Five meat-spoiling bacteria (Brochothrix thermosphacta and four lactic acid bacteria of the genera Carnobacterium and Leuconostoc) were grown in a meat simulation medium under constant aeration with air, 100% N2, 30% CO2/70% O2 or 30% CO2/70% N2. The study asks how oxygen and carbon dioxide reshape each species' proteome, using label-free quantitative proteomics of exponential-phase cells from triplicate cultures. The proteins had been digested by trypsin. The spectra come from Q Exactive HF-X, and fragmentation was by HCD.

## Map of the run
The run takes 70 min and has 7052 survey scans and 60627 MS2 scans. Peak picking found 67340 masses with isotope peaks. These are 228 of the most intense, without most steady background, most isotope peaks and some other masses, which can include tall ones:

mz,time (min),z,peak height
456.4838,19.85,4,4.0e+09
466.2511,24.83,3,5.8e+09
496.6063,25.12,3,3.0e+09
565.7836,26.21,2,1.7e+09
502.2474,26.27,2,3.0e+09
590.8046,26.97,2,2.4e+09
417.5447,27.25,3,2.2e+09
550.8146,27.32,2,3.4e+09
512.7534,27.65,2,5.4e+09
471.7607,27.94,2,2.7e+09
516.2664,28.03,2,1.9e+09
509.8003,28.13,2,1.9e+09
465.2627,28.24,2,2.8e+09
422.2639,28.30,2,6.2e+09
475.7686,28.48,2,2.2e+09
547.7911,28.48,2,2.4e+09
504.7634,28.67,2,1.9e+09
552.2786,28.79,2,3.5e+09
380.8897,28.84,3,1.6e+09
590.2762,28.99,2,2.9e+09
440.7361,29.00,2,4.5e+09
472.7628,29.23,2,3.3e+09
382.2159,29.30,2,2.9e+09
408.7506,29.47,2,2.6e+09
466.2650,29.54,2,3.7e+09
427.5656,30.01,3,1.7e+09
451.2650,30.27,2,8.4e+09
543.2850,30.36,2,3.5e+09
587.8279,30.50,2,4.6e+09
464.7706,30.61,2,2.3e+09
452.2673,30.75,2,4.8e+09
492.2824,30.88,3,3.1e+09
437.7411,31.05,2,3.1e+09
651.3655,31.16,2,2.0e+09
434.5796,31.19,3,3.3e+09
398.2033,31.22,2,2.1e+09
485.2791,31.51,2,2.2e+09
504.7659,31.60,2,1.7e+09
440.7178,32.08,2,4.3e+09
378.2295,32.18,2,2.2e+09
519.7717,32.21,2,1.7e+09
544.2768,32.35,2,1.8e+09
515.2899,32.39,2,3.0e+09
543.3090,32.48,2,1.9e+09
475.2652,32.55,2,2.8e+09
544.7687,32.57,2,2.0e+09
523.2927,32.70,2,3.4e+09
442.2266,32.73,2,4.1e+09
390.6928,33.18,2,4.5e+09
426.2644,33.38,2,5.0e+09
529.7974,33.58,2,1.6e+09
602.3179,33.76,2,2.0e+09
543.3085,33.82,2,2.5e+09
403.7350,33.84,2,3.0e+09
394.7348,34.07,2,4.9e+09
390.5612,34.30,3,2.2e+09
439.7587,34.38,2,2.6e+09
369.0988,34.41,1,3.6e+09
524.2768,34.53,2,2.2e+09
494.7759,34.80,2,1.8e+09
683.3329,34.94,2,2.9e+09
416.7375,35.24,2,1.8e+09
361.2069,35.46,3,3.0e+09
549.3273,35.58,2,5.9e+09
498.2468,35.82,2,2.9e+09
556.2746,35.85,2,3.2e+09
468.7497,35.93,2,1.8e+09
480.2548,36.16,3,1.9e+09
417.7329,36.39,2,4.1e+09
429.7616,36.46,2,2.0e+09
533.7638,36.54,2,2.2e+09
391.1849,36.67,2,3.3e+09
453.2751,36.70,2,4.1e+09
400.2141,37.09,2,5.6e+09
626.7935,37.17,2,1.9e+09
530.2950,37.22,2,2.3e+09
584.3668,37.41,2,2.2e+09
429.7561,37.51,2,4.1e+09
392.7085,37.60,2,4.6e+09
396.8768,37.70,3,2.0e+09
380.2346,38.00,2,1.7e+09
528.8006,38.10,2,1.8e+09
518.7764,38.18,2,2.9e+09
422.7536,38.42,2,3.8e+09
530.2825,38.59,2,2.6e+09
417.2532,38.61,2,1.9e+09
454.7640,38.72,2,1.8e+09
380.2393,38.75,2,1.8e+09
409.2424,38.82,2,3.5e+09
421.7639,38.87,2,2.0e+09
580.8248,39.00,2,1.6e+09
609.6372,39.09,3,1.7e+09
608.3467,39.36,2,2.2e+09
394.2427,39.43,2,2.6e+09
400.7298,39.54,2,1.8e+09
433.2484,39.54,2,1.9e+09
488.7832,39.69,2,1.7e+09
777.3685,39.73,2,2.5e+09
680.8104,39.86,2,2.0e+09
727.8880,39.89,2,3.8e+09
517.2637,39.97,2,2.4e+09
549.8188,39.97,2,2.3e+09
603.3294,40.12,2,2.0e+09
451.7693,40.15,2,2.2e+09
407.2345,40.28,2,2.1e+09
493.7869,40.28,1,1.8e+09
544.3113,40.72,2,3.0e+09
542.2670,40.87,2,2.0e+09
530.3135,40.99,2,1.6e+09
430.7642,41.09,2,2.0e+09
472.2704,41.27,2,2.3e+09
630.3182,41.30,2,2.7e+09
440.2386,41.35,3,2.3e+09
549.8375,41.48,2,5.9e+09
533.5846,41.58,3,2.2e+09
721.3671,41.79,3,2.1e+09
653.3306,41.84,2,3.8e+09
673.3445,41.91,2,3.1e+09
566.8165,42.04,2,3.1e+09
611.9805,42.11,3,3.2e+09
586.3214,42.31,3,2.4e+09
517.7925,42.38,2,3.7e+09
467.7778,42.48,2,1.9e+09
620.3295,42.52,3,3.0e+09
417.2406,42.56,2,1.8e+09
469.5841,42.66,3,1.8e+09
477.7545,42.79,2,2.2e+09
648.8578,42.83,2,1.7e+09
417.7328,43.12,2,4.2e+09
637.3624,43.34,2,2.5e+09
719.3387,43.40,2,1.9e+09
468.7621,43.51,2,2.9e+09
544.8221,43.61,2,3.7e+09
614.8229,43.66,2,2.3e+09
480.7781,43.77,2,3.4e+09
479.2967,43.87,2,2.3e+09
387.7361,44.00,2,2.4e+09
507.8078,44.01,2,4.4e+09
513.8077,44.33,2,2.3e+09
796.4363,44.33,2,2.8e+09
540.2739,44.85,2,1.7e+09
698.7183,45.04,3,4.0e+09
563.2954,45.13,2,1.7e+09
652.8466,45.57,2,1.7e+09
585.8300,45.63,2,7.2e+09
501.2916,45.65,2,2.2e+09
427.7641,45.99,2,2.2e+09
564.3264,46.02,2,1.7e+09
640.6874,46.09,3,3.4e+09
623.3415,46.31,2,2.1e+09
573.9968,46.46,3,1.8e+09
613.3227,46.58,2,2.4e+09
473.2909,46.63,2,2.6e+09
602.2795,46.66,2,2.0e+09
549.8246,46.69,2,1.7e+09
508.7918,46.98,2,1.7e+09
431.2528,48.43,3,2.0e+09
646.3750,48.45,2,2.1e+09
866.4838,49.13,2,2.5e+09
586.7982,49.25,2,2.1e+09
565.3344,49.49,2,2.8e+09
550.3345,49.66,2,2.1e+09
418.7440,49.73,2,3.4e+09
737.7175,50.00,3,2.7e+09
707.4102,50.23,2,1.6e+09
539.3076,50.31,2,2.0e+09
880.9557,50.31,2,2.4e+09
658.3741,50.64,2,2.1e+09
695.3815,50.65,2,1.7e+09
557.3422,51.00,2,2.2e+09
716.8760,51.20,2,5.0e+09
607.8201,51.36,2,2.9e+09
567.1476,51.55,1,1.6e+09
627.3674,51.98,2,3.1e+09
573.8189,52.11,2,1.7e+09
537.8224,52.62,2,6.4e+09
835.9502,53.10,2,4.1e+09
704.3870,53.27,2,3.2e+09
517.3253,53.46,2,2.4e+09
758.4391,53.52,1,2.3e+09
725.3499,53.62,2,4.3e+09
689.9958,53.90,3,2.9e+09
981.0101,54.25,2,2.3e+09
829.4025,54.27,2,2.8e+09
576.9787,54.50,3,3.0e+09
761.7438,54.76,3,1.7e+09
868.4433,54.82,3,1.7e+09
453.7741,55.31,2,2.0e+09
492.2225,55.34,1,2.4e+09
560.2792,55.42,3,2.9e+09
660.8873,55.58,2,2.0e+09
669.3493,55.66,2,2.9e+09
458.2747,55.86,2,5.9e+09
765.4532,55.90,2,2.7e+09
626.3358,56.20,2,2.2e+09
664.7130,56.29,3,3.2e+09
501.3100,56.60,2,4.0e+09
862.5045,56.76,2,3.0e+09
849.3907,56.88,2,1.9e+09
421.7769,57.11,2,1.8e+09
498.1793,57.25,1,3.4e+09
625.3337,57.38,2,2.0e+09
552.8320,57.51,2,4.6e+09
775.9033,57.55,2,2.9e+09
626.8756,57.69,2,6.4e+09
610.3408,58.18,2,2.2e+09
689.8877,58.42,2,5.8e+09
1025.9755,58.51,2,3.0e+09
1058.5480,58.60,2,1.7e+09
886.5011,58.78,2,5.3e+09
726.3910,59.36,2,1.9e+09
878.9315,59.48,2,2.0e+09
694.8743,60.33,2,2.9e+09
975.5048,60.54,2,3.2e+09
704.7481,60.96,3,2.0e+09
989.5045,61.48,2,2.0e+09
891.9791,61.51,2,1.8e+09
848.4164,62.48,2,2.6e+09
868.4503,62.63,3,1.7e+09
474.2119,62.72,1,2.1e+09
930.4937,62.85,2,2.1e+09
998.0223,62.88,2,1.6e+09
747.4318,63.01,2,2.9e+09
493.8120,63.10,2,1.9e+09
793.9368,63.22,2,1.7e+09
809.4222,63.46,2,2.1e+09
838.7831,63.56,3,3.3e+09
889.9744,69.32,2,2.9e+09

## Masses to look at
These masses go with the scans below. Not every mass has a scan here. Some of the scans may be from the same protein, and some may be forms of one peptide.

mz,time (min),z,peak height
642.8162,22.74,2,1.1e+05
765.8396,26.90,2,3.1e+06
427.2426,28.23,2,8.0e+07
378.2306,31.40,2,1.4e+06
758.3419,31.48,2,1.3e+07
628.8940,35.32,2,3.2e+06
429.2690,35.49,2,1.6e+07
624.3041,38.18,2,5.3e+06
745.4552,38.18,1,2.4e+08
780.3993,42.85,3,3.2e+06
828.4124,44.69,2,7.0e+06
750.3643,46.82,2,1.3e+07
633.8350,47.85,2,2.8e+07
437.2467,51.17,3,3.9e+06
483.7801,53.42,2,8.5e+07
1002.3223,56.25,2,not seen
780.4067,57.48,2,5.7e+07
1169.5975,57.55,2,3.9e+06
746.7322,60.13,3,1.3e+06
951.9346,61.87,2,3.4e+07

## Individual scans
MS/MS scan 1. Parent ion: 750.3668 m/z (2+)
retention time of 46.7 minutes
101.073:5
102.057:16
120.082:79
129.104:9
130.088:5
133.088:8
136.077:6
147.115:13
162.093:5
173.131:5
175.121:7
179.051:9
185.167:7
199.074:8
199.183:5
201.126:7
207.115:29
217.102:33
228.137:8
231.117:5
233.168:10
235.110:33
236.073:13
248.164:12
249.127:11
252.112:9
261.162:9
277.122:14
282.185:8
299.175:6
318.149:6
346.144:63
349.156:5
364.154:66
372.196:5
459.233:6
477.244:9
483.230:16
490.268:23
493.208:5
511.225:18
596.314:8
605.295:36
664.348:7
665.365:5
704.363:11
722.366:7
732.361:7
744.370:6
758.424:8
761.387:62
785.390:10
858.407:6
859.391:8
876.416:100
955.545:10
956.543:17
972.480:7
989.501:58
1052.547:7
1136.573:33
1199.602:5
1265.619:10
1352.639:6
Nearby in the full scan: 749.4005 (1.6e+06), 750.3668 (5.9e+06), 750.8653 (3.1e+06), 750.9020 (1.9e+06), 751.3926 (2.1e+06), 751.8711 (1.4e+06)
ID: FSEFLDGVDNQTK, probability 0.99
Source protein: DUF697 domain-containing protein (KIJ12_07880, A0A9Q3SZ66)
Matched peaks: 101.073 = Imm-Q, 102.057 = Imm-E, 120.082 = Imm-F, 129.104 = y1-H2O, 130.088 = y1-NH3, 147.115 = y1, 207.115 = a2, 217.102 = b2-H2O, 233.168 = internal FL-CO, 235.110 = b2, 248.164 = y2, 249.127 = internal EF-CO, 261.162 = internal FL, 277.122 = internal EF, 346.144 = b3-H2O, 364.154 = b3, 372.196 = y7-H2O^2, 483.230 = a4, 490.268 = y4, 511.225 = b4, 605.295 = y5, 704.363 = y6, 761.387 = y7, 858.407 = y8-H2O, 859.391 = y8-NH3, 876.416 = y8, 972.480 = y9-NH3, 989.501 = y9, 1136.573 = y10, 1265.619 = y11, 1352.639 = y12

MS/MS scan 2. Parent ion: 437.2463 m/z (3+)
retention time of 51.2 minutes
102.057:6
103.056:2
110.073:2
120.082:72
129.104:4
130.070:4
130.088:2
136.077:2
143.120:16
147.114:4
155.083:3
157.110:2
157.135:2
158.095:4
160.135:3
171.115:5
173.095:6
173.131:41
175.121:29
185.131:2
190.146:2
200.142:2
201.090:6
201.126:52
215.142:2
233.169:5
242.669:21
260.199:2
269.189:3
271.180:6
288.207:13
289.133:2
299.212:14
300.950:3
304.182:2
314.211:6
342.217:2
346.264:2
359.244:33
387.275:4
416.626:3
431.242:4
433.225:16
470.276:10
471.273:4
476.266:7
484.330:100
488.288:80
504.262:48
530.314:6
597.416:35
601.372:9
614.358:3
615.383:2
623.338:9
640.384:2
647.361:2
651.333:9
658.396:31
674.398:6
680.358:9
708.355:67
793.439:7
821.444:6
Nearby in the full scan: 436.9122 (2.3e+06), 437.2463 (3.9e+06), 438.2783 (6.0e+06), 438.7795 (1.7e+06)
ID: RFEAFGIEALR picked at isotope +1, probability 0.99
Source protein: YkuJ family protein (KII88_01740, A0AB35FXE2)
Matched peaks: 102.057 = Imm-E, 120.082 = Imm-F, 143.120 = internal GI-CO, 157.110 = y1-H2O, 157.135 = internal AL-CO, 158.095 = y1-NH3, 171.115 = internal GI, 173.095 = internal EA-CO, 175.121 = y1, 185.131 = internal AL, 201.090 = internal EA, 271.180 = y2-NH3, 288.207 = y2, 304.182 = b2, 342.217 = y3-NH3, 359.244 = y3, 433.225 = b3, 470.276 = y4-H2O, 476.266 = a4, 488.288 = y4, 504.262 = b4, 601.372 = y5, 623.338 = a5, 640.384 = y6-H2O, 651.333 = b5, 658.396 = y6, 680.358 = a6, 708.355 = b6, 821.444 = b7

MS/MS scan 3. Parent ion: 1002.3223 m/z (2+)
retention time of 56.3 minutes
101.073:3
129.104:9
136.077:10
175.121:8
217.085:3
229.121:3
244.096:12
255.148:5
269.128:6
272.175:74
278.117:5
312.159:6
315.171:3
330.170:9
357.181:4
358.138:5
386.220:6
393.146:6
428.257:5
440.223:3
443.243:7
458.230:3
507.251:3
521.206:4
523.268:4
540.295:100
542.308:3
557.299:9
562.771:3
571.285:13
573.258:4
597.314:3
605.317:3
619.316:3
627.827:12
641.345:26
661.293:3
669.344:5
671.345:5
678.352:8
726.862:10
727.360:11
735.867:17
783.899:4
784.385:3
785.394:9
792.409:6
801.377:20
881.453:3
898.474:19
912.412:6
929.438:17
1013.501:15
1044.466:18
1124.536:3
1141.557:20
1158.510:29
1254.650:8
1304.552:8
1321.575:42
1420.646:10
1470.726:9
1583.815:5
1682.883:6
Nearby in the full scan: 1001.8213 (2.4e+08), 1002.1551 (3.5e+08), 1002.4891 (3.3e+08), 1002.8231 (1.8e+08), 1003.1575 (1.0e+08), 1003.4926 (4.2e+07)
ID: unassigned

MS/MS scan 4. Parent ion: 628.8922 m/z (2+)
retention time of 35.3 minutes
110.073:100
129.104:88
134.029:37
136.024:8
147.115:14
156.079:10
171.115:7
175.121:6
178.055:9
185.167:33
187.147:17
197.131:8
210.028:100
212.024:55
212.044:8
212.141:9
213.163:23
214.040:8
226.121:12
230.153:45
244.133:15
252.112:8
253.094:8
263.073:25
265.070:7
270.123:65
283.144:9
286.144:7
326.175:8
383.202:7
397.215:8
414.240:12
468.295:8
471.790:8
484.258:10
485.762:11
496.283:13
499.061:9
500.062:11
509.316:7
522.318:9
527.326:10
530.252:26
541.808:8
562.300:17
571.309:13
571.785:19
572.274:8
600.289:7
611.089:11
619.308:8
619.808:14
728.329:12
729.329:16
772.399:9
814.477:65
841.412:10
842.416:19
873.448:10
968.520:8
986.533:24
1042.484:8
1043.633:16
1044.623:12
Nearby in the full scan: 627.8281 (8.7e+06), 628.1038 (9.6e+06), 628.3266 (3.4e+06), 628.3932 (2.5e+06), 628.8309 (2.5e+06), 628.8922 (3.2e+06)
ID: LVTKPELGATVK picked at isotope +1, probability 0.70
Source protein: Segregation and condensation protein B (scpB, A0AB35G0B0), if the peptide is right
Matched peaks: 129.104 = y1-H2O, 147.115 = y1, 185.167 = a2, 213.163 = b2, 471.790 = y9^2, 522.318 = y10^2, 814.477 = y8, 1043.633 = y10

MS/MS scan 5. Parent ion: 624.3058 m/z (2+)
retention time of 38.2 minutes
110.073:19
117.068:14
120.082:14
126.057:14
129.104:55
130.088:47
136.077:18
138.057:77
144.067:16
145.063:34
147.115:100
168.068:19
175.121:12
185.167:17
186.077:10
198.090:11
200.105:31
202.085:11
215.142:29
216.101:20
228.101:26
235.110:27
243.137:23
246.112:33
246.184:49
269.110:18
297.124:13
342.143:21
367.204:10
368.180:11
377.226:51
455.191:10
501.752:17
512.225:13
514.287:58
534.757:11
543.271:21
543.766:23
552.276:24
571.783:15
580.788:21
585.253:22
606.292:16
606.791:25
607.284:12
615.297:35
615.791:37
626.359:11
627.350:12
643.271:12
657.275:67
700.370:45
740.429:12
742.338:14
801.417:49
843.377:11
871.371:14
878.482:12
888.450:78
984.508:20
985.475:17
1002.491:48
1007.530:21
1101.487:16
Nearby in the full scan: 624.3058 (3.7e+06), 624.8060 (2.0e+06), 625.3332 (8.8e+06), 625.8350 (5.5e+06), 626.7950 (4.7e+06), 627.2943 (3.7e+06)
ID: SGTNSTWHMVK, probability 0.99
Source protein: YbhB/YbcL family Raf kinase inhibitor-like protein (KII88_00205, A0AB35FVS3)
Matched peaks: 110.073 = Imm-H, 117.068 = a2, 129.104 = y1-H2O, 130.088 = y1-NH3, 145.063 = b2, 147.115 = y1, 198.090 = internal TN-H2O, 202.085 = internal NS, 216.101 = internal TN, 228.101 = b3-H2O, 246.112 = b3, 246.184 = y2, 269.110 = internal HM, 342.143 = b4-H2O, 368.180 = internal HMV, 377.226 = y3, 455.191 = internal WHM, 501.752 = y8^2, 514.287 = y4, 543.271 = y9-H2O^2, 543.766 = y9-NH3^2, 552.276 = y9^2, 571.783 = y10-H2O^2, 580.788 = y10^2, 615.297 = p-H2O^2, 615.791 = p-NH3^2, 700.370 = y5, 801.417 = y6, 888.450 = y7, 985.475 = y8-NH3, 1002.491 = y8, 1101.487 = b10

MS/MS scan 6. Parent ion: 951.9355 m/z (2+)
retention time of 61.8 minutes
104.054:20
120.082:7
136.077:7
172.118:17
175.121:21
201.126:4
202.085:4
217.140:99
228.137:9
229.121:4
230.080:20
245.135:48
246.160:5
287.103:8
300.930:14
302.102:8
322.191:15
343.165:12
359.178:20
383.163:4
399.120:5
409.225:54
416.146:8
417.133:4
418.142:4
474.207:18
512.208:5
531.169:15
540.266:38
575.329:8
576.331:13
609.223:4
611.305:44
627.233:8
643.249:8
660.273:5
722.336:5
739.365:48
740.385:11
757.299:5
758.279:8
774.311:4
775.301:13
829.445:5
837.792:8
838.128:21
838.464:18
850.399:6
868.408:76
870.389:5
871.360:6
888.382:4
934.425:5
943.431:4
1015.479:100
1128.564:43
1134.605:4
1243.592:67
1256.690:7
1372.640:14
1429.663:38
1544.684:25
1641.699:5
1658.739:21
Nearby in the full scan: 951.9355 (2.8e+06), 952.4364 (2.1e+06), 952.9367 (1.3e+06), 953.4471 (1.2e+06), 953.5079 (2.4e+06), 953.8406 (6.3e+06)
ID: MLNDGEDLFEQAMSFR, probability 0.99
Source protein: DUF697 domain-containing protein (KIJ12_07880, A0A9Q3SZ66)
Matched peaks: 104.054 = Imm-M, 120.082 = Imm-F, 175.121 = y1, 201.126 = internal DL-CO, 202.085 = internal ND-CO, 217.140 = a2, 228.137 = internal LN, 229.121 = internal DL, 230.080 = internal ND, 245.135 = b2, 287.103 = internal NDG, 302.102 = internal DGE, 322.191 = y2, 343.165 = internal LND, 359.178 = b3, 409.225 = y3, 416.146 = internal NDGE, 417.133 = internal DGED, 474.207 = b4, 540.266 = y4, 611.305 = y5, 643.249 = b6-NH3, 660.273 = b6, 722.336 = y6-NH3, 739.365 = y6, 757.299 = b7-H2O, 758.279 = b7-NH3, 775.301 = b7, 850.399 = y7-H2O, 868.408 = y7, 871.360 = b8-NH3, 888.382 = b8, 1015.479 = y8, 1128.564 = y9, 1243.592 = y10, 1372.640 = y11, 1429.663 = y12, 1544.684 = y13, 1641.699 = y14-NH3, 1658.739 = y14

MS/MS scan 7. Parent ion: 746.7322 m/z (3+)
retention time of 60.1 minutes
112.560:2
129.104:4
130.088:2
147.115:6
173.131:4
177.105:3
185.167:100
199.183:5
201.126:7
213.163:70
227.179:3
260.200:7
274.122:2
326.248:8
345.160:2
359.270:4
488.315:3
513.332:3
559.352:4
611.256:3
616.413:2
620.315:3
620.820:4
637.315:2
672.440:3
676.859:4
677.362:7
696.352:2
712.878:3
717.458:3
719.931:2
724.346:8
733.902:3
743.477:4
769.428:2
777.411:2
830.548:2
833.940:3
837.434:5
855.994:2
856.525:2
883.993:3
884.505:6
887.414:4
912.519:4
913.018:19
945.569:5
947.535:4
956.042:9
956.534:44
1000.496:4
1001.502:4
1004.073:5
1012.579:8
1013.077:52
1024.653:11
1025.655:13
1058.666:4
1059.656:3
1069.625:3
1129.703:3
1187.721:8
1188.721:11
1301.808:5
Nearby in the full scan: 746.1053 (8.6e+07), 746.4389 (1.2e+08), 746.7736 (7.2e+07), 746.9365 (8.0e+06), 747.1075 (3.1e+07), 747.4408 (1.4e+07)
ID: AQQREASLALGDVGTSRYWK picked at isotope +2, probability 0.40; alternatively AAKNAAFNALKIYDEEEVNK, probability 0.05
Different peptides fit this precursor.
Source protein: Uncharacterized protein (CNY62_02565, A0A291BW15, Brochothrix thermosphacta), if the peptide is right
Matched peaks for the leading candidate: 129.104 = y1-H2O, 130.088 = y1-NH3, 147.115 = y1, 620.820 = b12^2, 676.859 = y12^2, 677.362 = y12^2 iso1

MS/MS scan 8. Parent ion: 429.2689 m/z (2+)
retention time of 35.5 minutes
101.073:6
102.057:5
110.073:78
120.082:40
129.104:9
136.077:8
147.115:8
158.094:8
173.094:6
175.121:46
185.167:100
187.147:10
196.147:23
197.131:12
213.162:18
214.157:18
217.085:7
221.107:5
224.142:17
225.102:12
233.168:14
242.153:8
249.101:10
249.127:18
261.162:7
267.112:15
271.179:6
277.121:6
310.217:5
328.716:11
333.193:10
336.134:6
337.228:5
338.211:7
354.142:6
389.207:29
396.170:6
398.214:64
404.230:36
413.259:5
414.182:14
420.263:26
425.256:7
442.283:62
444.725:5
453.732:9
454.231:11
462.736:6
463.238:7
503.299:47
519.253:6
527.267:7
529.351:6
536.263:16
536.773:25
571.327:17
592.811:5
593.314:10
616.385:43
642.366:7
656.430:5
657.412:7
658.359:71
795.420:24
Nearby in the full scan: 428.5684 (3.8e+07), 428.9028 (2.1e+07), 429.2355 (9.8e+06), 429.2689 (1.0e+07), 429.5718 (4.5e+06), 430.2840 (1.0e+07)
ID: QLIVATGR, probability 0.99
Source protein: Segregation and condensation protein B (scpB, A0AB35G0B0)
Matched peaks: 101.073 = a1, 158.094 = y1-NH3, 175.121 = y1, 214.157 = a2, 224.142 = b2-H2O, 242.153 = b2, 333.193 = y3, 337.228 = b3-H2O, 338.211 = b3-NH3, 404.230 = y4, 420.263 = p-H2O^2, 503.299 = y5, 616.385 = y6
Probable co-eluting peptide: VIFEHSEPAVR (3+), giving 213.162 = b2, 442.283 = y4, 571.327 = y5, 658.359 = y6, 795.420 = y7

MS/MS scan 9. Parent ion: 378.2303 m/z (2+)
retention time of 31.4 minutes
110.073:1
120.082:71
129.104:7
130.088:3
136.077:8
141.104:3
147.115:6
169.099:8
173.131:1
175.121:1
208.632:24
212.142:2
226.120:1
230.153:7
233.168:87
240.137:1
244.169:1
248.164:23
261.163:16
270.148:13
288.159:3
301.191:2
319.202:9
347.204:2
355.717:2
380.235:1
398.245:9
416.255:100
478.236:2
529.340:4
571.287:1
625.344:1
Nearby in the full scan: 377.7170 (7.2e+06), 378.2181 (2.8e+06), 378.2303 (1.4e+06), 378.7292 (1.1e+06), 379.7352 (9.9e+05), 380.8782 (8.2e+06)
ID: no confident match

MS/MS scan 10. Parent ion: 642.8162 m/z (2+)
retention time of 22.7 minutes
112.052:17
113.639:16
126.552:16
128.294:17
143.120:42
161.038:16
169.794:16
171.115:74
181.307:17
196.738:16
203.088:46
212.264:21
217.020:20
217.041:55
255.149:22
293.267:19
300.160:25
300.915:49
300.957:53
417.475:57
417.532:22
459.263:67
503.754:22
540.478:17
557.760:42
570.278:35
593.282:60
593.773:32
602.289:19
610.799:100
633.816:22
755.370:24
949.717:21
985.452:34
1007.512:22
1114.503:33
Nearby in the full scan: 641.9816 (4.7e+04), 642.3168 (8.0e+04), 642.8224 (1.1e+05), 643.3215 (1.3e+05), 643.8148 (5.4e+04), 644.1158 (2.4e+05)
ID: VAETEEENKHV, probability 0.98
Source protein: Segregation and condensation protein B (scpB, A0AB35G0B0)
Matched peaks: 143.120 = a2, 171.115 = b2, 255.149 = y2, 300.160 = b3, 557.760 = y9^2, 593.282 = y10^2, 633.816 = p-H2O^2, 755.370 = y6, 985.452 = y8, 1114.503 = y9

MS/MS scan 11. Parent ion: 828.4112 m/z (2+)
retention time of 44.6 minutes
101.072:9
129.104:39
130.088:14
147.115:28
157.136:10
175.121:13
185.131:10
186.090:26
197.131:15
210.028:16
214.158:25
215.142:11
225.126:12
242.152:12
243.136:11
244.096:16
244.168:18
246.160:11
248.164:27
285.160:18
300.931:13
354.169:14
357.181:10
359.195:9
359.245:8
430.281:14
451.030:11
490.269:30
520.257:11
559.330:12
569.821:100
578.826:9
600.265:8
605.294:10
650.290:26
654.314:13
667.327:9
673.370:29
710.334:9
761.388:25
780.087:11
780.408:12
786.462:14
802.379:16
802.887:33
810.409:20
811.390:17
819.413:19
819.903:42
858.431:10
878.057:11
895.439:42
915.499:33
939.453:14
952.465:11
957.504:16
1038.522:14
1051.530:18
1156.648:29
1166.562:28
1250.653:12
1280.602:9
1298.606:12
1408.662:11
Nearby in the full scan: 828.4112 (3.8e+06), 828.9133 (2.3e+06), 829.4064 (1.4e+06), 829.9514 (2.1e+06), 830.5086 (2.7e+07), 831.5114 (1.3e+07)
Against scan 1, the neutral mass is about 156.09 Da heavier. Shared peaks include scan 1's y1, y2, y4, y5 and y7. Moved by the same mass: scan 1's b4 to 667.327 (b5 here).
ID: RFSEFLDGVDNQTK, probability 0.90
Source protein: DUF697 domain-containing protein (KIJ12_07880, A0A9Q3SZ66)
Matched peaks: 101.072 = Imm-Q, 129.104 = y1-H2O, 130.088 = y1-NH3, 147.115 = y1, 248.164 = y2, 359.195 = y3-NH3, 490.269 = y4, 520.257 = b4, 605.294 = y5, 667.327 = b5, 761.388 = y7, 780.408 = b6, 819.413 = p-H2O^2, 819.903 = p-NH3^2, 895.439 = b7, 952.465 = b8, 1051.530 = b9, 1166.562 = b10, 1280.602 = b11, 1408.662 = b12

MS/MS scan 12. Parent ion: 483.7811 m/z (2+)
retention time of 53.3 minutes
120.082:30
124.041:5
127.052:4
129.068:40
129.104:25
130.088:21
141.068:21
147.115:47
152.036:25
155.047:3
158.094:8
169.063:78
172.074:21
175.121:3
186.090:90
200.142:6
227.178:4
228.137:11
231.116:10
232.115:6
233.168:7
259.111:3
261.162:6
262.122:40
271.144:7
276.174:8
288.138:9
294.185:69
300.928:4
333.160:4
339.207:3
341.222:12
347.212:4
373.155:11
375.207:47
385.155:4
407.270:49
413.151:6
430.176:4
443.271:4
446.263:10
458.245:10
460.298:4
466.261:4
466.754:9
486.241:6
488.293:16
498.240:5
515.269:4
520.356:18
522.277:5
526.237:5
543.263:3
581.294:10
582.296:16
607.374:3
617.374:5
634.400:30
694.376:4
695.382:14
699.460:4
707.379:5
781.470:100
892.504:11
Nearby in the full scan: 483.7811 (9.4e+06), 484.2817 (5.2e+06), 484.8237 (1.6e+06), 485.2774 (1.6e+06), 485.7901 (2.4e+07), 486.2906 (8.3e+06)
ID: GQFNILFK, probability 0.99
Source protein: DUF697 domain-containing protein (KIJ12_07880, A0A9Q3SZ66)
Matched peaks: 120.082 = Imm-F, 129.104 = y1-H2O, 130.088 = y1-NH3, 147.115 = y1, 158.094 = a2, 169.063 = b2-NH3, 186.090 = b2, 200.142 = internal NI-CO, 227.178 = internal IL, 228.137 = internal NI, 233.168 = internal LF-CO, 261.162 = internal LF, 262.122 = internal FN, 276.174 = y2-H2O, 294.185 = y2, 333.160 = b3, 341.222 = internal NIL, 375.207 = internal FNI, 407.270 = y3, 430.176 = b4-NH3, 488.293 = internal FNIL, 520.356 = y4, 543.263 = b5-NH3, 617.374 = y5-NH3, 634.400 = y5, 781.470 = y6, 892.504 = y7-NH3

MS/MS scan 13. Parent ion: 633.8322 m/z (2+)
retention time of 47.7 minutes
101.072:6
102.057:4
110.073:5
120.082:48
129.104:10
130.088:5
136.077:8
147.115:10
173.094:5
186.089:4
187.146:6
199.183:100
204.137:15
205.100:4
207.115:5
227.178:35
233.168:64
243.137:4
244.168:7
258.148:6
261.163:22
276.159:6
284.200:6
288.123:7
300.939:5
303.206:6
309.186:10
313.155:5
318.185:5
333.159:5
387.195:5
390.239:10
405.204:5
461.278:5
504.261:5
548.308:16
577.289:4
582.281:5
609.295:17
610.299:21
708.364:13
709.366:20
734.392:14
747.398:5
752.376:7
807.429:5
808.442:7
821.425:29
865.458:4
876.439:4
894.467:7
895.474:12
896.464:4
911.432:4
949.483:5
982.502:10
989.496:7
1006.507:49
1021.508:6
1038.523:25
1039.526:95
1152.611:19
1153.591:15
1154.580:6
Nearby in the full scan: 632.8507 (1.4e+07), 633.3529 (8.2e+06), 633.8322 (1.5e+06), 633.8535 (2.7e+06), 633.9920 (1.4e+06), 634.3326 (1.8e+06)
ID: LFGQSWSASVGK, probability 0.90
Source protein: DUF697 domain-containing protein (KIJ12_07880, A0A9Q3SZ66)
Matched peaks: 101.072 = Imm-Q, 120.082 = Imm-F, 129.104 = y1-H2O, 130.088 = y1-NH3, 147.115 = y1, 204.137 = y2, 233.168 = a2, 258.148 = internal ASV, 261.163 = b2, 303.206 = y3, 318.185 = b3, 333.159 = internal FGQ, 390.239 = y4, 461.278 = y5, 548.308 = y6, 577.289 = y11^2, 734.392 = y7, 821.425 = y8, 949.483 = y9, 1006.507 = y10
Probable co-eluting peptide: ILGSSVVGFEEK (2+), giving 227.178 = b2, 276.159 = y2, 284.200 = b3, 405.204 = y3, 609.295 = y5, 708.364 = y6, 807.429 = y7, 894.467 = y8, 1038.523 = y10

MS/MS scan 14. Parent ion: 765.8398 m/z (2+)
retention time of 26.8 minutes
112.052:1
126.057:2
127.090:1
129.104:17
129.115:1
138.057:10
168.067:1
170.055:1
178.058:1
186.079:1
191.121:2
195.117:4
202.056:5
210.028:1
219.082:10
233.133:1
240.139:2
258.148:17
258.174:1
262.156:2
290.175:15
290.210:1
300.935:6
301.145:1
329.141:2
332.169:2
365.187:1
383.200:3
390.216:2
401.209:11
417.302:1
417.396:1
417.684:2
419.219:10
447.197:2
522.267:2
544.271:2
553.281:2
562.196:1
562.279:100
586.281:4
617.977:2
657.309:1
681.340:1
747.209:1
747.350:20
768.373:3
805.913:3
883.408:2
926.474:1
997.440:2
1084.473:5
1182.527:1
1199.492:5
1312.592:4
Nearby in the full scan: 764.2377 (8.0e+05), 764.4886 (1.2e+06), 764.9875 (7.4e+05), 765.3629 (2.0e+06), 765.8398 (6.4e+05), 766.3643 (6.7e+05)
ID: AM(ox)IDSNDSQYQSR, probability 0.90
Source protein: YkuJ family protein (KII88_01740, A0AB35FXE2)
Matched peaks: 129.115 = Imm-R, 219.082 = b2, 262.156 = y2, 332.169 = b3, 383.200 = b4-CH4SO, 390.216 = y3, 447.197 = b4, 553.281 = y4, 681.340 = y5, 768.373 = y6, 883.408 = y7, 997.440 = y8, 1084.473 = y9, 1199.492 = y10, 1312.592 = y11

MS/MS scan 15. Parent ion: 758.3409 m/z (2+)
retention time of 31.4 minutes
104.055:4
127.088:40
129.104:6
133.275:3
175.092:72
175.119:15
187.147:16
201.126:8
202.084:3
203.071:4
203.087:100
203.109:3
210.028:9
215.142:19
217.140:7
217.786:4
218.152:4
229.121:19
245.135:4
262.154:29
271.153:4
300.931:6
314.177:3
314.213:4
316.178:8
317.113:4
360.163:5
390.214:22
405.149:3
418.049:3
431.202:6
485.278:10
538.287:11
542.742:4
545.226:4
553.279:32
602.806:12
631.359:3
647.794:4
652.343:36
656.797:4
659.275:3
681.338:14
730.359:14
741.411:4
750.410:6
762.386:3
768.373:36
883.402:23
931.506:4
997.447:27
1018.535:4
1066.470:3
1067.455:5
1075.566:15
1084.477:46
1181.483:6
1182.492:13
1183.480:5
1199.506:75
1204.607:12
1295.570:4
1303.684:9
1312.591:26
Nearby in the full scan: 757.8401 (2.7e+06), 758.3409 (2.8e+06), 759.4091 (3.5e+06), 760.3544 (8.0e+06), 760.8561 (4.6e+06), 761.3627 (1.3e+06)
ID: AMIDSNDSQYQSR picked at isotope +1, probability 0.99
Source protein: YkuJ family protein (KII88_01740, A0AB35FXE2)
Matched peaks: 104.055 = Imm-M, 175.092 = a2, 175.119 = y1, 201.126 = internal ID-CO, 202.084 = internal SN, 203.071 = internal DS, 203.087 = b2, 217.140 = internal MI-CO, 229.121 = internal ID, 245.135 = internal MI, 262.154 = y2, 317.113 = internal DSN, 360.163 = internal MID, 390.214 = y3, 431.202 = b4, 542.742 = y9^2, 553.279 = y4, 647.794 = y11-H2O^2, 656.797 = y11^2, 681.338 = y5, 768.373 = y6, 883.402 = y7, 997.447 = y8, 1066.470 = y9-H2O, 1067.455 = y9-NH3, 1084.477 = y9, 1199.506 = y10, 1295.570 = y11-NH3, 1312.591 = y11

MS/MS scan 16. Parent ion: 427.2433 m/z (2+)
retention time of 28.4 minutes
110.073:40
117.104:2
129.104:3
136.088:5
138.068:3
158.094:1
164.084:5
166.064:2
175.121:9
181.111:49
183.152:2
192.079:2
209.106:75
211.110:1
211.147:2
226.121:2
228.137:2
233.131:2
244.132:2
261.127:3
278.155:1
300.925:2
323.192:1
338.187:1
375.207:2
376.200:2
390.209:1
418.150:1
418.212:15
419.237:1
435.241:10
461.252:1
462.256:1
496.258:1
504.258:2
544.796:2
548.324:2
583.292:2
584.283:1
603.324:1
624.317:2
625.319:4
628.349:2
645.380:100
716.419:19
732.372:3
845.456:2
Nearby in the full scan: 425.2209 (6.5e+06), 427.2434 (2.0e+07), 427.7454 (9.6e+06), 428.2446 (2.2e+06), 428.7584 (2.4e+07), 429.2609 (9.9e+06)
ID: HAPIPYR, probability 0.99
Source protein: YbhB/YbcL family Raf kinase inhibitor-like protein (KII88_00205, A0AB35FVS3)
Matched peaks: 110.073 = Imm-H, 158.094 = y1-NH3, 175.121 = y1, 181.111 = a2, 183.152 = internal PI-CO, 209.106 = b2, 211.147 = internal PI, 233.131 = internal PY-CO, 261.127 = internal PY, 323.192 = y5^2, 338.187 = y2, 418.212 = y3-NH3, 435.241 = y3, 548.324 = y4, 628.349 = y5-NH3, 645.380 = y5, 716.419 = y6

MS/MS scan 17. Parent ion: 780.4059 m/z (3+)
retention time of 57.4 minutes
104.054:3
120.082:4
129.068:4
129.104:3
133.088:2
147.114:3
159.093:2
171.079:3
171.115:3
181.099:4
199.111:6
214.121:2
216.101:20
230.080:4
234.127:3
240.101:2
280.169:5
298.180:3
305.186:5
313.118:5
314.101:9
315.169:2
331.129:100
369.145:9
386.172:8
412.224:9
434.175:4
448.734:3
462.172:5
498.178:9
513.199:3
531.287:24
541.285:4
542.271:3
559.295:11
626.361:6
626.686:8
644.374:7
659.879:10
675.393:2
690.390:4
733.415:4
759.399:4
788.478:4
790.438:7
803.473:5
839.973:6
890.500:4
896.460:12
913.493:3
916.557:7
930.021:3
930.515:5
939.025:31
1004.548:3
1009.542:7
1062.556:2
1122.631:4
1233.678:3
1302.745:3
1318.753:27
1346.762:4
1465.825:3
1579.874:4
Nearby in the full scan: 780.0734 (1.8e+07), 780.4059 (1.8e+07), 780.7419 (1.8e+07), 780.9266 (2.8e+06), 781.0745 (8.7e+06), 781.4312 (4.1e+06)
ID: TNDMPTVNFPVIIHDIPEGTK picked at isotope +1, probability 0.99
Source protein: YbhB/YbcL family Raf kinase inhibitor-like protein (KII88_00205, A0AB35FVS3)
Matched peaks: 104.054 = Imm-M, 120.082 = Imm-F, 129.104 = y1-H2O, 147.114 = y1, 171.115 = internal PT-CO, 181.099 = internal PT-H2O, 199.111 = internal PT, 214.121 = internal VN, 216.101 = b2, 230.080 = internal ND, 280.169 = internal PTV-H2O, 298.180 = internal PTV, 305.186 = y3, 313.118 = b3-H2O, 314.101 = b3-NH3, 315.169 = internal TVN, 331.129 = b3, 412.224 = internal PTVN, 434.175 = a4, 448.734 = y8^2, 462.172 = b4, 531.287 = y5, 559.295 = internal PTVNF, 626.361 = y6-H2O, 644.374 = y6, 659.879 = y12^2, 675.393 = internal PVIIHD, 733.415 = y13^2, 759.399 = y7, 790.438 = y14^2, 839.973 = y15^2, 890.500 = y16^2, 896.460 = y8, 930.021 = y17-H2O^2, 930.515 = y17-NH3^2, 939.025 = y17^2, 1004.548 = y18^2, 1009.542 = y9, 1122.631 = y10, 1318.753 = y12, 1465.825 = y13, 1579.874 = y14

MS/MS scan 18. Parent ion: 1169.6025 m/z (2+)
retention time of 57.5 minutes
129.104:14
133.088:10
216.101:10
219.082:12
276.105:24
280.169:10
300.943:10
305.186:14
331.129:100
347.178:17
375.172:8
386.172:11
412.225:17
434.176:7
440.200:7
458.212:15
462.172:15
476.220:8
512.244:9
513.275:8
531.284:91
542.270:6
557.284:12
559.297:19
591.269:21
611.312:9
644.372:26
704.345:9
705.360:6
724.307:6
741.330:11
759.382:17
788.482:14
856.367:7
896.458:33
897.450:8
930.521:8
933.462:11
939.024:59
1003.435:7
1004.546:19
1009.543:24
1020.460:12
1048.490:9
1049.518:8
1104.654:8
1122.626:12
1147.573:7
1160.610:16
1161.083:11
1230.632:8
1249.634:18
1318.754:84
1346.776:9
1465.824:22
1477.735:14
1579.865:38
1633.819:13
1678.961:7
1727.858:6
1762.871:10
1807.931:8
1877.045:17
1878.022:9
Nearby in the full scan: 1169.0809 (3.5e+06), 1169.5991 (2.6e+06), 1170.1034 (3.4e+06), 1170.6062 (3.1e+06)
ID: TNDMPTVNFPVIIHDIPEGTK, probability 0.99
Source protein: YbhB/YbcL family Raf kinase inhibitor-like protein (KII88_00205, A0AB35FVS3)
Matched peaks: 129.104 = y1-H2O, 216.101 = b2, 305.186 = y3, 331.129 = b3, 412.225 = internal PTVN, 434.176 = a4, 462.172 = b4, 513.275 = y5-H2O, 531.284 = y5, 559.297 = internal PTVNF, 644.372 = y6, 741.330 = b7-H2O, 856.367 = b8-NH3, 896.458 = y8, 939.024 = y17^2, 1003.435 = b9-NH3, 1004.546 = y18^2, 1009.543 = y9, 1020.460 = b9, 1122.626 = y10, 1160.610 = p-H2O^2, 1161.083 = p-NH3^2, 1318.754 = y12, 1465.824 = y13, 1579.865 = y14, 1807.931 = b16, 1877.045 = y17

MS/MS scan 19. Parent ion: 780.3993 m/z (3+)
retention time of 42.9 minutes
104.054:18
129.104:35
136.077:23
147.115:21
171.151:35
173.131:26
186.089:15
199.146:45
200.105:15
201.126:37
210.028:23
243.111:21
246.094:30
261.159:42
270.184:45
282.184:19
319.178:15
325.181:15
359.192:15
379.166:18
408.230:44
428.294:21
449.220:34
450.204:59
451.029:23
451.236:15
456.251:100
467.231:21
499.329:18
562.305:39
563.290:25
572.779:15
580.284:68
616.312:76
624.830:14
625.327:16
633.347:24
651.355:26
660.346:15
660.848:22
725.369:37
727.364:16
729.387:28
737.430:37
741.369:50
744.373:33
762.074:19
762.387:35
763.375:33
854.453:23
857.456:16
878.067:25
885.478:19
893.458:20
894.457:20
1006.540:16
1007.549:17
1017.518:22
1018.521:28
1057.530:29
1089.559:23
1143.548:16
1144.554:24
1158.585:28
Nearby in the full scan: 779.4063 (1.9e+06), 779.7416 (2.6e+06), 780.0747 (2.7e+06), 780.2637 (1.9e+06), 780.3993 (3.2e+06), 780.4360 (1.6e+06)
ID: KANEPANPAIN(deam)QAYIGPMPPDK picked at isotope +2, probability 0.50; alternatively KANEPANPAINQAYIGPMPPDK picked at isotope +3, probability 0.25; alternatively KANEPANPAINQ(deam)AYIGPMPPDK picked at isotope +2, probability 0.15
The extra dalton could be deamidation or an isotope peak.
Source protein: YbhB/YbcL family Raf kinase inhibitor-like protein (KII88_00205, A0AB35FVS3)
Matched peaks for the leading candidate: 104.054 = Imm-M, 129.104 = y1-H2O, 136.077 = Imm-Y, 147.115 = y1, 282.184 = internal PAI, 451.236 = internal PANPA, 456.251 = y4, 616.312 = b12-H2O^2, 725.369 = b7, 741.369 = y7, 854.453 = y8, 893.458 = b9, 894.457 = b9 iso1, 1006.540 = b10, 1007.549 = b10 iso1, 1017.518 = y9, 1018.521 = y9 iso1

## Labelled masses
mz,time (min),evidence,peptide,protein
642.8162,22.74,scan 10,VAETEEENKHV,scpB
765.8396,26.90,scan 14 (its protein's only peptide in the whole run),AM(ox)IDSNDSQYQSR,YkuJ family protein (A0AB35FXE2) (rests on one peptide)
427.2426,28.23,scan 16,HAPIPYR,YbhB/YbcL family Raf kinase inhibitor-like protein (A0AB35FVS3)
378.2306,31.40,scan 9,unknown,-
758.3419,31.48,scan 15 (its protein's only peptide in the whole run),AMIDSNDSQYQSR picked at isotope +1,YkuJ family protein (A0AB35FXE2) (rests on one peptide)
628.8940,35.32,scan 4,LVTKPELGATVK picked at isotope +1 (uncertain),"scpB, if the peptide is right"
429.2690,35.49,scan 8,QLIVATGR,scpB
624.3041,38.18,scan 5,SGTNSTWHMVK,YbhB/YbcL family Raf kinase inhibitor-like protein (A0AB35FVS3)
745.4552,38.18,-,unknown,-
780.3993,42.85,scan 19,KANEPANPAIN(deam)QAYIGPMPPDK picked at isotope +2 (uncertain),YbhB/YbcL family Raf kinase inhibitor-like protein (A0AB35FVS3)
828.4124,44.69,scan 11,RFSEFLDGVDNQTK,DUF697 domain-containing protein (A0A9Q3SZ66)
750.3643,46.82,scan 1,FSEFLDGVDNQTK,DUF697 domain-containing protein (A0A9Q3SZ66)
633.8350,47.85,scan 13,LFGQSWSASVGK,DUF697 domain-containing protein (A0A9Q3SZ66)
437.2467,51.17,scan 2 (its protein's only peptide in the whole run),RFEAFGIEALR picked at isotope +1,YkuJ family protein (A0AB35FXE2) (rests on one peptide)
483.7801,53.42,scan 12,GQFNILFK,DUF697 domain-containing protein (A0A9Q3SZ66)
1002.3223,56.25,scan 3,unknown,-
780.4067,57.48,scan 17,TNDMPTVNFPVIIHDIPEGTK picked at isotope +1,YbhB/YbcL family Raf kinase inhibitor-like protein (A0AB35FVS3)
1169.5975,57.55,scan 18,TNDMPTVNFPVIIHDIPEGTK,YbhB/YbcL family Raf kinase inhibitor-like protein (A0AB35FVS3)
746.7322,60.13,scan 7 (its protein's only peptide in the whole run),AQQREASLALGDVGTSRYWK picked at isotope +2 (only a guess),"Uncharacterized protein (A0A291BW15), if the peptide is right (rests on one peptide)"
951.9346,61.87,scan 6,MLNDGEDLFEQAMSFR,DUF697 domain-containing protein (A0A9Q3SZ66)

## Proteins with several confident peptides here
- Scans 1, 6, 11, 12 and 13: 5 peptides of DUF697 domain-containing protein (KIJ12_07880, A0A9Q3SZ66). These scans cover residues 63-76, 120-131 and 184-207 of its 213 residues.
- Scans 2, 14 and 15: 2 peptides of YkuJ family protein (KII88_01740, A0AB35FXE2). These scans cover residues 20-43 of its 87 residues.
- Scans 5, 16, 17, 18 and 19: 4 peptides of YbhB/YbcL family Raf kinase inhibitor-like protein (KII88_00205, A0AB35FVS3). These scans cover residues 19-46 and 90-122 of its 168 residues.
- Scans 8 and 10: 2 peptides of Segregation and condensation protein B (scpB, A0AB35G0B0). These scans cover residues 128-135 and 190-200 of its 200 residues. Scan 4 may belong here too.